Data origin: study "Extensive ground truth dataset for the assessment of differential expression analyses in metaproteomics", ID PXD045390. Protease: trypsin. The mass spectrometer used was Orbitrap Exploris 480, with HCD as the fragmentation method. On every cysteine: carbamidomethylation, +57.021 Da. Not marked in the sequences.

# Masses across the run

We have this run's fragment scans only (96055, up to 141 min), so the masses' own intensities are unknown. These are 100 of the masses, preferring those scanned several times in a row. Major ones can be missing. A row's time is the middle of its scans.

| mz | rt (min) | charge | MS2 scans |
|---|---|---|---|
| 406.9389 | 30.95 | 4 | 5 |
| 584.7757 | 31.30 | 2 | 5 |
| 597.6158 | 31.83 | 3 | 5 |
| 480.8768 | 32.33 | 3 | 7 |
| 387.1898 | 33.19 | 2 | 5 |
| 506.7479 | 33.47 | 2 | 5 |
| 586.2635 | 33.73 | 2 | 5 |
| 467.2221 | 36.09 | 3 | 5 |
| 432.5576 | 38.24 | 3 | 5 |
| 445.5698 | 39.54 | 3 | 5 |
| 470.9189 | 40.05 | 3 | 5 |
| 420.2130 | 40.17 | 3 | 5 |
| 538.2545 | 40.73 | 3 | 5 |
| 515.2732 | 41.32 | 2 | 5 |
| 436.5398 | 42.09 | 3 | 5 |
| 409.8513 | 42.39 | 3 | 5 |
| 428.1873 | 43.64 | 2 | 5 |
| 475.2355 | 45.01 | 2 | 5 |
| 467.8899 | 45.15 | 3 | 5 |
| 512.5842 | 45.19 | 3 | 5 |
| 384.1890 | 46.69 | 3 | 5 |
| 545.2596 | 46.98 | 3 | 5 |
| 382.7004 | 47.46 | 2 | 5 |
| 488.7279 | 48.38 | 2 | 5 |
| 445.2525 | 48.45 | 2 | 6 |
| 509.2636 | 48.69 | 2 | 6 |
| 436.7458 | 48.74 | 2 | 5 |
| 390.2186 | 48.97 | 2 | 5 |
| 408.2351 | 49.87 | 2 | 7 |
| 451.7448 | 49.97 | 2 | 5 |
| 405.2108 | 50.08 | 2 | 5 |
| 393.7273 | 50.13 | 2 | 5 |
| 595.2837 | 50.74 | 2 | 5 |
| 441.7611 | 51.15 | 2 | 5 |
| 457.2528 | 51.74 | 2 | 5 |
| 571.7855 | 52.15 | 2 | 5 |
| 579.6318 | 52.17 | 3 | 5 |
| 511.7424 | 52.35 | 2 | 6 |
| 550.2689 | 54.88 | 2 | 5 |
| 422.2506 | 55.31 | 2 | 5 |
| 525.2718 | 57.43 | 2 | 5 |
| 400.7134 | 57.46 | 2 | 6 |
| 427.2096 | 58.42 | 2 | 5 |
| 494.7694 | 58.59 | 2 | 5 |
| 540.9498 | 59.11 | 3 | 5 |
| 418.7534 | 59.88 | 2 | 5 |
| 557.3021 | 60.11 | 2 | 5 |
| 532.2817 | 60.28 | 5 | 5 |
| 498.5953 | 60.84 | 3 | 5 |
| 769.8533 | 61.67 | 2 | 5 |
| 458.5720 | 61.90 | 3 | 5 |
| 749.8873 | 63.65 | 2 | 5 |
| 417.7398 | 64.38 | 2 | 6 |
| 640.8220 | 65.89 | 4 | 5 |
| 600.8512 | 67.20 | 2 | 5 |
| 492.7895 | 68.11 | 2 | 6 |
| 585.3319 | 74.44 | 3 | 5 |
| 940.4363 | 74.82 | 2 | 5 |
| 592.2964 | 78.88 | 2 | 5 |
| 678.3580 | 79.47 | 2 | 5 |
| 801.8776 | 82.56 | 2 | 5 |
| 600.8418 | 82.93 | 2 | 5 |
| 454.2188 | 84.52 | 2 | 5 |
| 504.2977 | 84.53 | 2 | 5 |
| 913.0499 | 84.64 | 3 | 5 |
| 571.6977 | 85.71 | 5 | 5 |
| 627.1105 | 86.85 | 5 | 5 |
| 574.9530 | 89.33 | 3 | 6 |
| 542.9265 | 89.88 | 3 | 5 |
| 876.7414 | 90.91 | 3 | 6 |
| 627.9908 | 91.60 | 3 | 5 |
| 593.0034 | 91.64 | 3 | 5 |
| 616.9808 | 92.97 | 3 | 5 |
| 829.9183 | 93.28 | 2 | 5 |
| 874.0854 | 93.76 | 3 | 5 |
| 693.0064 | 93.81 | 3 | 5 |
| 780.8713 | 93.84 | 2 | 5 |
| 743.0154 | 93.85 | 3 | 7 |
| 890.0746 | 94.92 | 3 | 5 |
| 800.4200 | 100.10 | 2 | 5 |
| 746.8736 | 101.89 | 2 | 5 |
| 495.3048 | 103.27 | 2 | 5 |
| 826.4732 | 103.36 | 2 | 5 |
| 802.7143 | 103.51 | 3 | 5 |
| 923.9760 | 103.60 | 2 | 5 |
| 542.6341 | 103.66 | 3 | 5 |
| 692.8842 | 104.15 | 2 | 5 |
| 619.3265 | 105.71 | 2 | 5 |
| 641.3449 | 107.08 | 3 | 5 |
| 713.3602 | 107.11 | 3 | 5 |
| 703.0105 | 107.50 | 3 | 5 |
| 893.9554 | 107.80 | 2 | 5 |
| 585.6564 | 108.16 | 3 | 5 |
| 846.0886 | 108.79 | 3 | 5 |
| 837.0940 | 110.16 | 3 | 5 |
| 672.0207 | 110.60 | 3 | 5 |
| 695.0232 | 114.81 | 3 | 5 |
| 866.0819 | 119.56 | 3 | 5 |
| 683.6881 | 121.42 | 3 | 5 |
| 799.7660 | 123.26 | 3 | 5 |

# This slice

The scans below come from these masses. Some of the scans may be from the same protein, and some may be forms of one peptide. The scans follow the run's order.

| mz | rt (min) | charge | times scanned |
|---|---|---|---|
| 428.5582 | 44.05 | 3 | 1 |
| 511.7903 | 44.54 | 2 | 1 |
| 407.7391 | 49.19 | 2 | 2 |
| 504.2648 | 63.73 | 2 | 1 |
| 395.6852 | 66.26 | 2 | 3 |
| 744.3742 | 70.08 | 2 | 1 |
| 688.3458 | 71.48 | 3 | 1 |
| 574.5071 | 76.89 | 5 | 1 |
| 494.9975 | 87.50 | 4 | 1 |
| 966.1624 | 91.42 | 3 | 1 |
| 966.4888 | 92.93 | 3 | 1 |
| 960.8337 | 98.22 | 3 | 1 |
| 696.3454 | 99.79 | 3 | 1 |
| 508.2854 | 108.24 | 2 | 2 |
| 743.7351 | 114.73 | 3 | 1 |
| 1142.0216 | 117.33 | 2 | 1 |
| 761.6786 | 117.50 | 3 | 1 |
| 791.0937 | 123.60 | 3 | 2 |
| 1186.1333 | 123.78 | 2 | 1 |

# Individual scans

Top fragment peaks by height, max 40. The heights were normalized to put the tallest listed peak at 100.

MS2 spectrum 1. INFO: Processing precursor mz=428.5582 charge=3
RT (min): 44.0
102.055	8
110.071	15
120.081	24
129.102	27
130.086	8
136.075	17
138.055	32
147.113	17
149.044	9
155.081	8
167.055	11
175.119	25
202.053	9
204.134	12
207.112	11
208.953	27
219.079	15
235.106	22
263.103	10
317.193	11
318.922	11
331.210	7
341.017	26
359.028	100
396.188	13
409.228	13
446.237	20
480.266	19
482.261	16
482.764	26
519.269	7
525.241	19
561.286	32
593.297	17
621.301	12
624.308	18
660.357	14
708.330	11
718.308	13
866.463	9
First choice: TSHAQVVDELGK, 90%
Protein: GntR family transcriptional regulator (RL2380, Q1MGP9, Rhizobium johnstonii)
Fragment ions: 102.055 E immonium | 110.071 H immonium | 129.102 y1-H2O | 130.086 y1-NH3 | 147.113 y1 | 204.134 y2 | 525.241 b5 | 561.286 y5 | 624.308 b6 | 660.357 y6

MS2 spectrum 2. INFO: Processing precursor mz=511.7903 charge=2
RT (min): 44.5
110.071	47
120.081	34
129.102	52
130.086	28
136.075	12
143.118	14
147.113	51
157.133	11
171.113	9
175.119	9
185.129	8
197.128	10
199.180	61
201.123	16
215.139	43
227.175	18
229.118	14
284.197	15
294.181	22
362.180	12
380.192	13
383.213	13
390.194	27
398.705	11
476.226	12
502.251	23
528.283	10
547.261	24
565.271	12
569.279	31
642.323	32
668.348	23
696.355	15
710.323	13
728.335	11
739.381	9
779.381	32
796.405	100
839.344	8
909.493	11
First choice: LLGAVADHAR, 99%
Protein: Acetyltransferase (RL3004, Q1MEY2, Rhizobium johnstonii)
Fragment ions: 110.071 H immonium | 143.118 int(LG-CO) | 171.113 int(LG) | 175.119 y1 | 199.180 a2 | 227.175 b2 | 284.197 b3 | 383.213 y3 | 390.194 y8-NH3++ | 398.705 y8++ | 569.279 y5 | 668.348 y6 | 739.381 y7 | 779.381 y8-NH3 | 796.405 y8 | 909.493 y9
Probable second peptide in the scan: ELHNAYFK (2+), giving 147.113 y1 | 294.181 y2 | 380.192 b3 | 528.283 y4 | 565.271 b5 | 642.323 y5 | 728.335 b6

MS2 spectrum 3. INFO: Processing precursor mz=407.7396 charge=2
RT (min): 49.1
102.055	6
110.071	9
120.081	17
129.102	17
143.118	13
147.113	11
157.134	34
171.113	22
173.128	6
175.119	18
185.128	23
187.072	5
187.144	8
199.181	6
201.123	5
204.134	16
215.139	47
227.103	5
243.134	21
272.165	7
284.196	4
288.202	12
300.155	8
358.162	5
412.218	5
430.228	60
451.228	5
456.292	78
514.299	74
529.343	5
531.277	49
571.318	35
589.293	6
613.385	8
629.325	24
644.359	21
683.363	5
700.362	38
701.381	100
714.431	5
First choice: LGITPEGK, 90%
Protein: Rhizobium leguminosarum bv. viciae chromosome complete genome, strain 3841 (RL1526, Q1MJ39, Rhizobium johnstonii)
Fragment ions: 102.055 E immonium | 129.102 y1-H2O | 143.118 a2 | 147.113 y1 | 171.113 b2 | 204.134 y2 | 284.196 b3 | 412.218 y4-H2O | 430.228 y4 | 531.277 y5 | 644.359 y6 | 701.381 y7

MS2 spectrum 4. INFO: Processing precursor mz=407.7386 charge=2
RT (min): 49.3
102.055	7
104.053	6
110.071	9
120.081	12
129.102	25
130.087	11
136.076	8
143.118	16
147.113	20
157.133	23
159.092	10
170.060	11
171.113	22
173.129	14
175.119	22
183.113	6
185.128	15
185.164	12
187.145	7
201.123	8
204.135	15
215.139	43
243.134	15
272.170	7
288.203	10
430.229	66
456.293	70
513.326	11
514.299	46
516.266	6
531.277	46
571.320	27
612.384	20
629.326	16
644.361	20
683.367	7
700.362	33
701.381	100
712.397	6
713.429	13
The same precursor as scan 3 and at about the same time. Shared peaks include that scan's b2, y1, y2, y4, y5, y6 and y7.
First choice: LGITPEGK, 99%
Protein: Rhizobium leguminosarum bv. viciae chromosome complete genome, strain 3841 (RL1526, Q1MJ39, Rhizobium johnstonii)
Fragment ions: 102.055 E immonium | 129.102 y1-H2O | 130.087 y1-NH3 | 143.118 a2 | 147.113 y1 | 171.113 b2 | 204.135 y2 | 430.229 y4 | 531.277 y5 | 644.361 y6 | 683.367 y7-H2O | 701.381 y7

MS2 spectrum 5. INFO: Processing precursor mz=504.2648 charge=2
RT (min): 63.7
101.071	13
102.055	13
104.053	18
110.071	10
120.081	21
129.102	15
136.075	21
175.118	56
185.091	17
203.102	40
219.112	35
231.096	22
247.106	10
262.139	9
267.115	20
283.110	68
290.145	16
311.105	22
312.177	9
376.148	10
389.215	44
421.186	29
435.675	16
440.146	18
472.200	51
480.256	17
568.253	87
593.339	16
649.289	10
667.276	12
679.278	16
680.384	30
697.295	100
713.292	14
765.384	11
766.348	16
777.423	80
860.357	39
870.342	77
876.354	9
First choice: TEPSLFASR, 85%; other, 15%
Protein: Acetyltransferase (RL3004, Q1MEY2, Rhizobium johnstonii)
Fragment ions: 102.055 E immonium | 120.081 F immonium | 175.118 y1 | 203.102 a2 | 231.096 b2 | 389.215 y7++ | 480.256 y4 | 593.339 y5 | 777.423 y7
Probable second peptide in the scan: M(ox)YEFMDR (2+), giving 290.145 y2 | 311.105 b2 | 421.186 y3 | 440.146 b3 | 568.253 y4 | 697.295 y5 | 860.357 y6

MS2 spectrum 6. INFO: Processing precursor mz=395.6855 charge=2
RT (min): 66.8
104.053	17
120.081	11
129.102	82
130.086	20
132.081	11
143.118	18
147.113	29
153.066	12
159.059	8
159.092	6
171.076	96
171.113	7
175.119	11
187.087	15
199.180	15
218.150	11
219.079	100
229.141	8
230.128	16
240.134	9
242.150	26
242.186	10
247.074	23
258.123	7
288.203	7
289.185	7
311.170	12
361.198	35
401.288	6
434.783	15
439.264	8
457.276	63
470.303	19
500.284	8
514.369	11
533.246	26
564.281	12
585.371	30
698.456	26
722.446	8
First choice: not identified

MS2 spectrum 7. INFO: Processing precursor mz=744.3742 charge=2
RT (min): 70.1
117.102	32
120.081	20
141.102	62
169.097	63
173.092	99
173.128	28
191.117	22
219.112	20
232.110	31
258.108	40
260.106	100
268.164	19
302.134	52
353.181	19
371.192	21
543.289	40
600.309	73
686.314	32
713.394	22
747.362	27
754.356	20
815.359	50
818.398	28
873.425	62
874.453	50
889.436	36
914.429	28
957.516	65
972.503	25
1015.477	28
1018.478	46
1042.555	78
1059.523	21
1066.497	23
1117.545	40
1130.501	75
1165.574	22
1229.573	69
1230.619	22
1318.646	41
First choice: EQIVEAAASGDLER, 90%
Protein: Rhizobium leguminosarum bv. viciae chromosome complete genome, strain 3841 (RL1526, Q1MJ39, Rhizobium johnstonii)
Fragment ions: 258.108 b2 | 353.181 b3-H2O | 371.192 b3 | 747.362 y7 | 818.398 y8 | 889.436 y9 | 1018.478 y10 | 1117.545 y11 | 1230.619 y12
Probable second peptide in the scan: VCVDTVESGFM(ox)TK (2+), giving 260.106 b2 | 686.314 y6 | 815.359 y7 | 914.429 y8 | 1015.477 y9 | 1130.501 y10 | 1229.573 y11

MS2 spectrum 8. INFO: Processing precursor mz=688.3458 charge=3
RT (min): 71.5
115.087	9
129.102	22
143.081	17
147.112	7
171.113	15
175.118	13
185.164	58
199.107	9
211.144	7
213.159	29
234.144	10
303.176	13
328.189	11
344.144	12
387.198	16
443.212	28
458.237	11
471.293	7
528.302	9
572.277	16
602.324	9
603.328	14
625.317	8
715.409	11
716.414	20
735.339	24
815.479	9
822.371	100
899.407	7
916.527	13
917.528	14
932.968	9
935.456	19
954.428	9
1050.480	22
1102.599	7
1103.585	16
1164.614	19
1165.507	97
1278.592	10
First choice: TPGAQDNSKPTEVIYDISK, 90%
Protein: Rhizobium leguminosarum bv. viciae chromosome complete genome, strain 3841 (RL1526, Q1MJ39, Rhizobium johnstonii)
Fragment ions: 129.102 y1-H2O | 147.112 y1 | 171.113 a2 | 199.107 b2 | 234.144 y2 | 625.317 y5 | 932.968 y17++ | 1164.614 y10
Probable second peptide in the scan: VLDDISYNAPDR (2+), giving 175.118 y1 | 213.159 b2 | 328.189 b3 | 387.198 y3 | 443.212 b4 | 458.237 y4 | 572.277 y5 | 735.339 y6 | 822.371 y7 | 935.456 y8 | 1050.480 y9 | 1165.507 y10 | 1278.592 y11

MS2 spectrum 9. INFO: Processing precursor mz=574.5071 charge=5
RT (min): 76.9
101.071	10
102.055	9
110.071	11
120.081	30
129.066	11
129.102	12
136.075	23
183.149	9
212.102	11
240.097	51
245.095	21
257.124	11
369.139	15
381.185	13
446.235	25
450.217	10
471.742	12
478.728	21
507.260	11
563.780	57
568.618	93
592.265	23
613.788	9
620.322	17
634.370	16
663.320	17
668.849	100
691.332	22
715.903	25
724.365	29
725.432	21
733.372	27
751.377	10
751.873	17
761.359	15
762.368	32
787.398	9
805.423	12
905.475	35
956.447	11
First choice: TPGAQDNSKPTEVIYDISKVPEPVRK, 90%
Protein: Rhizobium leguminosarum bv. viciae chromosome complete genome, strain 3841 (RL1526, Q1MJ39, Rhizobium johnstonii)
Fragment ions: 101.071 Q immonium | 102.055 E immonium | 129.102 y1-H2O | 136.075 Y immonium | 450.217 b9++ | 613.788 b12++ | 634.370 y11++ | 663.320 b13++ | 715.903 y12++ | 725.432 y6 | 805.423 y21+++
Probable second peptide in the scan: QQEPLGLGHAVWCAR (3+), giving 257.124 b2 | 592.265 y4 | 691.332 y5 | 762.368 y6 | 956.447 y8

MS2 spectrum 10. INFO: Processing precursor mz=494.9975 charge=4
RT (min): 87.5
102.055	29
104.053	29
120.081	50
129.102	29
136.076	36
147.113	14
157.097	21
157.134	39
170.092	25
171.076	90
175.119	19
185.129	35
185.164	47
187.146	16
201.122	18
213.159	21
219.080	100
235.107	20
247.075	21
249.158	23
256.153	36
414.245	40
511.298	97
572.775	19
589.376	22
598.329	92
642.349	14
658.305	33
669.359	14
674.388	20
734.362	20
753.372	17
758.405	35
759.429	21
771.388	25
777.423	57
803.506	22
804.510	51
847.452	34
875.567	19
First choice: not identified
Several fragments fit a peptide of similar m/z: VGGETVDLLSPPAAR (3+), giving 157.097 b2 | 175.119 y1 | 414.245 y4 | 511.298 y5 | 598.329 y6 | 658.305 b7 | 771.388 b8

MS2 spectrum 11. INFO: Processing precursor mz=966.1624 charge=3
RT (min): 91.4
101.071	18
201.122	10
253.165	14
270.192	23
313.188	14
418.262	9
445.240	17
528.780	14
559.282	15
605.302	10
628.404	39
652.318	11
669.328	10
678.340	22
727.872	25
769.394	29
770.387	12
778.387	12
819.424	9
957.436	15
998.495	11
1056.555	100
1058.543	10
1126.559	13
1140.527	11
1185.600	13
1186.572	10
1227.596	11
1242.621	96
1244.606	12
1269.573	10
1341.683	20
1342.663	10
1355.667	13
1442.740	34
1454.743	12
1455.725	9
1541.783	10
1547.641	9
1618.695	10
First choice: LRPLM(ox)GAGADQTQVTVGEPTDDPIGTLK, 90%
Protein: Rhizobium leguminosarum bv. viciae chromosome complete genome, strain 3841 (RL1526, Q1MJ39, Rhizobium johnstonii)
Fragment ions: 101.071 Q immonium | 201.122 y4-NH3++ | 253.165 b2-NH3 | 270.192 b2 | 418.262 y4 | 528.780 y10++ | 605.302 b12-H2O++ | 628.404 y6 | 669.328 b13-H2O++ | 678.340 b13++ | 727.872 b14++ | 769.394 b15-H2O++ | 778.387 b15++ | 819.424 b16-NH3++ | 998.495 b10 | 1056.555 y10 | 1126.559 b11 | 1185.600 y11 | 1227.596 b12 | 1242.621 y12 | 1341.683 y13 | 1355.667 b13 | 1442.740 y14 | 1454.743 b14 | 1541.783 y15

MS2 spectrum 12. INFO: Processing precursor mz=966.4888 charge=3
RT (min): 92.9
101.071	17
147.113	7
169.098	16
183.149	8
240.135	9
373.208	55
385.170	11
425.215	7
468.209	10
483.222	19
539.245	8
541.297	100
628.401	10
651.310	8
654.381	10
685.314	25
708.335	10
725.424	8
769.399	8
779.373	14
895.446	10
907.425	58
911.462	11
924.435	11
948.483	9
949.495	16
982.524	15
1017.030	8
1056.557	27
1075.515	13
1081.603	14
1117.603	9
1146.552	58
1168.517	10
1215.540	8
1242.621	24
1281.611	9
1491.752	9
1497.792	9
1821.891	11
First choice: LRPLM(ox)GAGADQTQ(deam)VTVGEPTDDPIGTLK, 25%; LRPLM(ox)GAGADQ(deam)TQVTVGEPTDDPIGTLK, 20%; LRPLM(ox)GAGADQTQVTVGEPTDDPIGTLK picked at isotope +1, 15%; other, 40%
The 1 Da shift has two readings: isotope or deamidation.
Protein: Rhizobium leguminosarum bv. viciae chromosome complete genome, strain 3841 (RL1526, Q1MJ39, Rhizobium johnstonii), if the peptide is right
Fragment ions (top candidate): 101.071 Q immonium | 147.113 y1 | 628.401 y6 | 725.424 y7-H2O | 1056.557 y10 | 1242.621 y12

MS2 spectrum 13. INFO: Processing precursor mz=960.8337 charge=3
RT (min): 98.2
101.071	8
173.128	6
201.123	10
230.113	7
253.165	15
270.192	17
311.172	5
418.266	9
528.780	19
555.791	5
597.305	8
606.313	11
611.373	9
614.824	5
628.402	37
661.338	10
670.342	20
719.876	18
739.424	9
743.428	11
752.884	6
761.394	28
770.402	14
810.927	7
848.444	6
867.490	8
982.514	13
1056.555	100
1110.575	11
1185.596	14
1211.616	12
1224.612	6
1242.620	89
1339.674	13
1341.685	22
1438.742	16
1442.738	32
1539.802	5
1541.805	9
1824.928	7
Compared with scan 11, the neutral mass is about 15.99 Da lighter. Shared peaks include that scan's y6, y10, y10++, y11, y12, y13, y14 and y15. Moved by the same mass, divided by the ion's charge: scan 11's b10 to 982.514, b11 to 1110.575, b12 to 1211.616, b13 to 1339.674, b13++ to 670.342.
First choice: LRPLMGAGADQTQVTVGEPTDDPIGTLK, 99%
Protein: Rhizobium leguminosarum bv. viciae chromosome complete genome, strain 3841 (RL1526, Q1MJ39, Rhizobium johnstonii)
Fragment ions: 101.071 Q immonium | 201.123 y4-NH3++ | 230.113 int(QT) | 253.165 b2-NH3 | 270.192 b2 | 418.266 y4 | 528.780 y10++ | 555.791 b11++ | 597.305 b12-H2O++ | 606.313 b12++ | 611.373 b5 | 628.402 y6 | 661.338 b13-H2O++ | 670.342 b13++ | 719.876 b14++ | 739.424 b7 | 743.428 y7 | 761.394 b15-H2O++ | 770.402 b15++ | 810.927 b16-H2O++ | 848.444 b17++ | 867.490 b9 | 982.514 b10 | 1056.555 y10 | 1110.575 b11 | 1185.596 y11 | 1211.616 b12 | 1224.612 y12-H2O | 1242.620 y12 | 1339.674 b13 | 1341.685 y13 | 1438.742 b14 | 1442.738 y14 | 1539.802 b15 | 1541.805 y15 | 1824.928 b18

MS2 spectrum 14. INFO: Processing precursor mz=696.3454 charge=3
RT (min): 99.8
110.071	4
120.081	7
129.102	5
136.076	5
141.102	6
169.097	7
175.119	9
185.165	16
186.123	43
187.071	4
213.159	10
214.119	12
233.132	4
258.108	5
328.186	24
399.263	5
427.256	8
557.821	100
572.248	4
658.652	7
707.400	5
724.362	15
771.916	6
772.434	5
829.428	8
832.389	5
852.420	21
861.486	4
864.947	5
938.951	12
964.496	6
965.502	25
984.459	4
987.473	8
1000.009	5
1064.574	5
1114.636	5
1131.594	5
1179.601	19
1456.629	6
First choice: IPGGVLEEGREIDDVMMAR, 60%; other, 40%
Protein: Acetyltransferase (RL3004, Q1MEY2, Rhizobium johnstonii), if the peptide is right
Fragment ions: 175.119 y1 | 658.652 y18+++ | 832.389 y14++ | 938.951 y17++ | 987.473 y18++
Probable second peptide in the scan: VLDVLQSEGYIR (2+), giving 213.159 b2 | 328.186 b3 | 427.256 b4 | 724.362 y6 | 852.420 y7 | 965.502 y8 | 1064.574 y9 | 1179.601 y10

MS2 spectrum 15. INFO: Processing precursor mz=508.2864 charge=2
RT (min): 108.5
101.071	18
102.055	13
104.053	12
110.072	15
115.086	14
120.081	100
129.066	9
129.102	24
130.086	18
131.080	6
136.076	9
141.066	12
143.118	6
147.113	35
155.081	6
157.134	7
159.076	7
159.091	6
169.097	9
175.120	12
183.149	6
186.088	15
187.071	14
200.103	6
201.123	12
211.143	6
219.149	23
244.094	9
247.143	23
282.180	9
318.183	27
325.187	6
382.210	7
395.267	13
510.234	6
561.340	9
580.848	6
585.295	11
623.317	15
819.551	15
First choice: no peptide assigned

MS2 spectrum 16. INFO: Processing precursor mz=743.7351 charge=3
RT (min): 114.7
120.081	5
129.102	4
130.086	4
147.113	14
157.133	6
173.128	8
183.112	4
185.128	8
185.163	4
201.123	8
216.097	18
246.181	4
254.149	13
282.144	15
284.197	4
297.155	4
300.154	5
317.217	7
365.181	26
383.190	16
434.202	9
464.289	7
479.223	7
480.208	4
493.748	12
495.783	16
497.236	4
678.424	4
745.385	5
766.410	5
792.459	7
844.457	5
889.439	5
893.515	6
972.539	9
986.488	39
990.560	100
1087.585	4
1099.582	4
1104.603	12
First choice: AIVAGTYPVGSILPGDTELAQR picked at isotope +1, 60%; other, 40%
Protein: GntR family transcriptional regulator (RL2380, Q1MGP9, Rhizobium johnstonii), if the peptide is right
Fragment ions: 157.133 a2 | 185.128 b2 | 284.197 b3 | 493.748 y9++ | 889.439 y8 | 986.488 y9 | 1099.582 y10

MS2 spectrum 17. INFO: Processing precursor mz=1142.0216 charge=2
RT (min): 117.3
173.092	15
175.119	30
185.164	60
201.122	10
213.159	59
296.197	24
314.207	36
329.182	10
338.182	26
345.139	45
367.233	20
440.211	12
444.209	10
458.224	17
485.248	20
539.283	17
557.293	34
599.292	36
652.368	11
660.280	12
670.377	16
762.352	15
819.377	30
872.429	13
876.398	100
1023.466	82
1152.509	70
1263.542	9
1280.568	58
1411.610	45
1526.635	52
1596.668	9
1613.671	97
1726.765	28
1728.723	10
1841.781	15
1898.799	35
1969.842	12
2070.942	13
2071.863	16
First choice: IVTAGDLSDMQEFGGYNFYR, 99%
Protein: Rhizobium leguminosarum bv. viciae chromosome complete genome, strain 3841 (RL1526, Q1MJ39, Rhizobium johnstonii)
Fragment ions: 173.092 int(TA) | 175.119 y1 | 185.164 a2 | 201.122 int(VT) | 213.159 b2 | 296.197 b3-H2O | 314.207 b3 | 329.182 int(VTAG) | 338.182 y2 | 345.139 int(TAGD) | 367.233 b4-H2O | 485.248 y3 | 539.283 b6-H2O | 557.293 b6 | 599.292 y4 | 652.368 b7-H2O | 670.377 b7 | 762.352 y5 | 819.377 y6 | 872.429 b9 | 876.398 y7 | 1023.466 y8 | 1152.509 y9 | 1263.542 y10-NH3 | 1280.568 y10 | 1411.610 y11 | 1526.635 y12 | 1613.671 y13 | 1726.765 y14 | 1841.781 y15 | 1898.799 y16 | 1969.842 y17

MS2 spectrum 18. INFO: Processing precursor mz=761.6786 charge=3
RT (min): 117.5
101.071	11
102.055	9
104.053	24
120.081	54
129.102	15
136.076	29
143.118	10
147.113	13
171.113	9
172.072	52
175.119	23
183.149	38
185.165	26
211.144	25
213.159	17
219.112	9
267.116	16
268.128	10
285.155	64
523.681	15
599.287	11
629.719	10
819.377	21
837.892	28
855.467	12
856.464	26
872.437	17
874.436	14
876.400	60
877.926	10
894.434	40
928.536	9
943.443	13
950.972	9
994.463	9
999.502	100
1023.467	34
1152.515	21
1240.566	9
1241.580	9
Same neutral mass as scan 17, in a different charge state and at about the same time. Shared peaks include scan 17's b2, b9, y1, y6, y7, y8 and y9.
First choice: IVTAGDLSDMQEFGGYNFYR, 90%
Protein: Rhizobium leguminosarum bv. viciae chromosome complete genome, strain 3841 (RL1526, Q1MJ39, Rhizobium johnstonii)
Fragment ions: 101.071 Q immonium | 102.055 E immonium | 104.053 M immonium | 120.081 F immonium | 136.076 Y immonium | 175.119 y1 | 185.165 a2 | 213.159 b2 | 819.377 y6 | 872.437 b9 | 876.400 y7 | 1023.467 y8 | 1152.515 y9

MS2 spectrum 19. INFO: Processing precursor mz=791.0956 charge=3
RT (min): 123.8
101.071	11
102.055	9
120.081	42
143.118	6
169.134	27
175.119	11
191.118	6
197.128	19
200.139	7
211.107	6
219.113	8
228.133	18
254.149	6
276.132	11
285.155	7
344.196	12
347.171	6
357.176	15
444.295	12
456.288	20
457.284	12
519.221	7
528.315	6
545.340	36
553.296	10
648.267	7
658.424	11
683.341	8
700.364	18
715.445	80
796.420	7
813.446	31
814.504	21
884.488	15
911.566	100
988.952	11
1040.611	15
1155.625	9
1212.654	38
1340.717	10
First choice: LNEPVFIAFQGDEPVGITGLVR, 99%
Protein: Acetyltransferase (RL3004, Q1MEY2, Rhizobium johnstonii)
Fragment ions: 101.071 Q immonium | 102.055 E immonium | 120.081 F immonium | 169.134 int(PV-CO) | 175.119 y1 | 191.118 int(AF-CO) | 197.128 int(PV) | 200.139 a2 | 211.107 b2-NH3 | 219.113 int(AF) | 228.133 b2 | 254.149 int(PVG) | 276.132 int(FQ) | 344.196 int(PVF) | 347.171 int(AFQ) | 357.176 b3 | 444.295 y4 | 456.288 y9++ | 528.315 y5-NH3 | 545.340 y5 | 553.296 b5 | 658.424 y6 | 683.341 b6-NH3 | 700.364 b6 | 715.445 y7 | 796.420 b7-NH3 | 813.446 b7 | 814.504 y8 | 884.488 b8 | 911.566 y9 | 1040.611 y10 | 1155.625 y11 | 1212.654 y12 | 1340.717 y13

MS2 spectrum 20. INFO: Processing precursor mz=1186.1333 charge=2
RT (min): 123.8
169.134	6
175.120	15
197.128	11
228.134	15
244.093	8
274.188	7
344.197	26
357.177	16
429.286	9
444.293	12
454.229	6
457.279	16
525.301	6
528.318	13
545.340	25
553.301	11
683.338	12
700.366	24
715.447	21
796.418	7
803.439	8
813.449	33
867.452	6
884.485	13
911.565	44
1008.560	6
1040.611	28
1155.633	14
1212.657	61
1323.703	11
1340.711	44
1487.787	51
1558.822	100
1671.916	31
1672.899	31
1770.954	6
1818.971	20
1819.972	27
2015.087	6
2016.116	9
The same neutral mass as scan 19, at another charge and at about the same time. The peaks in common include that scan's y4, y5, y7, y9, y10, y11, y12 and y13.
First choice: LNEPVFIAFQGDEPVGITGLVR, 99%
Protein: Acetyltransferase (RL3004, Q1MEY2, Rhizobium johnstonii)
Fragment ions: 169.134 int(PV-CO) | 175.120 y1 | 197.128 int(PV) | 228.134 b2 | 244.093 int(NE) | 274.188 y2 | 344.197 int(PVF) | 357.177 b3 | 444.293 y4 | 454.229 b4 | 457.279 int(PVFI) | 525.301 a5 | 528.318 y5-NH3 | 545.340 y5 | 553.301 b5 | 683.338 b6-NH3 | 700.366 b6 | 715.447 y7 | 796.418 b7-NH3 | 813.449 b7 | 867.452 b8-NH3 | 884.485 b8 | 911.565 y9 | 1040.611 y10 | 1155.633 y11 | 1212.657 y12 | 1323.703 y13-NH3 | 1340.711 y13 | 1487.787 y14 | 1558.822 y15 | 1671.916 y16 | 1818.971 y17 | 1819.972 y17 13C | 2015.087 y19

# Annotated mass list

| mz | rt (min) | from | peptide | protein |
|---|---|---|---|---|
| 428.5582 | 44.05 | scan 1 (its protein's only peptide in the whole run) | TSHAQVVDELGK | GntR family transcriptional regulator (Q1MGP9) (rests on one peptide) |
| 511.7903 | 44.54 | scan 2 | LLGAVADHAR | Acetyltransferase (Q1MEY2) |
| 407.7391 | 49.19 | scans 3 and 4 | LGITPEGK | Rhizobium leguminosarum bv. viciae chromosome complete genome, strain 3841 (Q1MJ39) |
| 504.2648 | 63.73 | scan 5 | TEPSLFASR | Acetyltransferase (Q1MEY2) |
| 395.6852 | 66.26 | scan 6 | no label | - |
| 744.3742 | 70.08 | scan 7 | EQIVEAAASGDLER | Rhizobium leguminosarum bv. viciae chromosome complete genome, strain 3841 (Q1MJ39) |
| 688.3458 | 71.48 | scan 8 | TPGAQDNSKPTEVIYDISK | Rhizobium leguminosarum bv. viciae chromosome complete genome, strain 3841 (Q1MJ39) |
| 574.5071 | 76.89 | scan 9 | TPGAQDNSKPTEVIYDISKVPEPVRK | Rhizobium leguminosarum bv. viciae chromosome complete genome, strain 3841 (Q1MJ39) |
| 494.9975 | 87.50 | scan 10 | no label | - |
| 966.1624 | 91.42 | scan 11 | LRPLM(ox)GAGADQTQVTVGEPTDDPIGTLK | Rhizobium leguminosarum bv. viciae chromosome complete genome, strain 3841 (Q1MJ39) |
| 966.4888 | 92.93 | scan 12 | LRPLM(ox)GAGADQTQ(deam)VTVGEPTDDPIGTLK (only a guess) | Rhizobium leguminosarum bv. viciae chromosome complete genome, strain 3841 (Q1MJ39), if the peptide is right |
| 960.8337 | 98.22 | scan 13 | LRPLMGAGADQTQVTVGEPTDDPIGTLK | Rhizobium leguminosarum bv. viciae chromosome complete genome, strain 3841 (Q1MJ39) |
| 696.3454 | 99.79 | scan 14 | IPGGVLEEGREIDDVMMAR (uncertain) | Acetyltransferase (Q1MEY2), if the peptide is right |
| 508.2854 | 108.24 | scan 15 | no label | - |
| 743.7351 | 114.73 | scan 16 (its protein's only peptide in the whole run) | AIVAGTYPVGSILPGDTELAQR picked at isotope +1 (uncertain) | GntR family transcriptional regulator (Q1MGP9), if the peptide is right (rests on one peptide) |
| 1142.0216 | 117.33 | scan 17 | IVTAGDLSDMQEFGGYNFYR | Rhizobium leguminosarum bv. viciae chromosome complete genome, strain 3841 (Q1MJ39) |
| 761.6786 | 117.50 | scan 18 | IVTAGDLSDMQEFGGYNFYR | Rhizobium leguminosarum bv. viciae chromosome complete genome, strain 3841 (Q1MJ39) |
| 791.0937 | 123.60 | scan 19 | LNEPVFIAFQGDEPVGITGLVR | Acetyltransferase (Q1MEY2) |
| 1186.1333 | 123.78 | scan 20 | LNEPVFIAFQGDEPVGITGLVR | Acetyltransferase (Q1MEY2) |

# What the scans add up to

- Scans 2, 5, 19 and 20: 3 peptides of Acetyltransferase (RL3004, Q1MEY2, Rhizobium johnstonii). These scans cover residues 29-37, 53-74 and 104-113 of its 168 residues. Scan 14 may belong here too.
- Scans 3, 4, 7, 8, 9, 11, 13, 17 and 18: 6 peptides of Rhizobium leguminosarum bv. viciae chromosome complete genome, strain 3841 (RL1526, Q1MJ39, Rhizobium johnstonii). These scans cover residues 93-118, 121-162 and 221-248 of its 256 residues. Scan 12 may belong here too.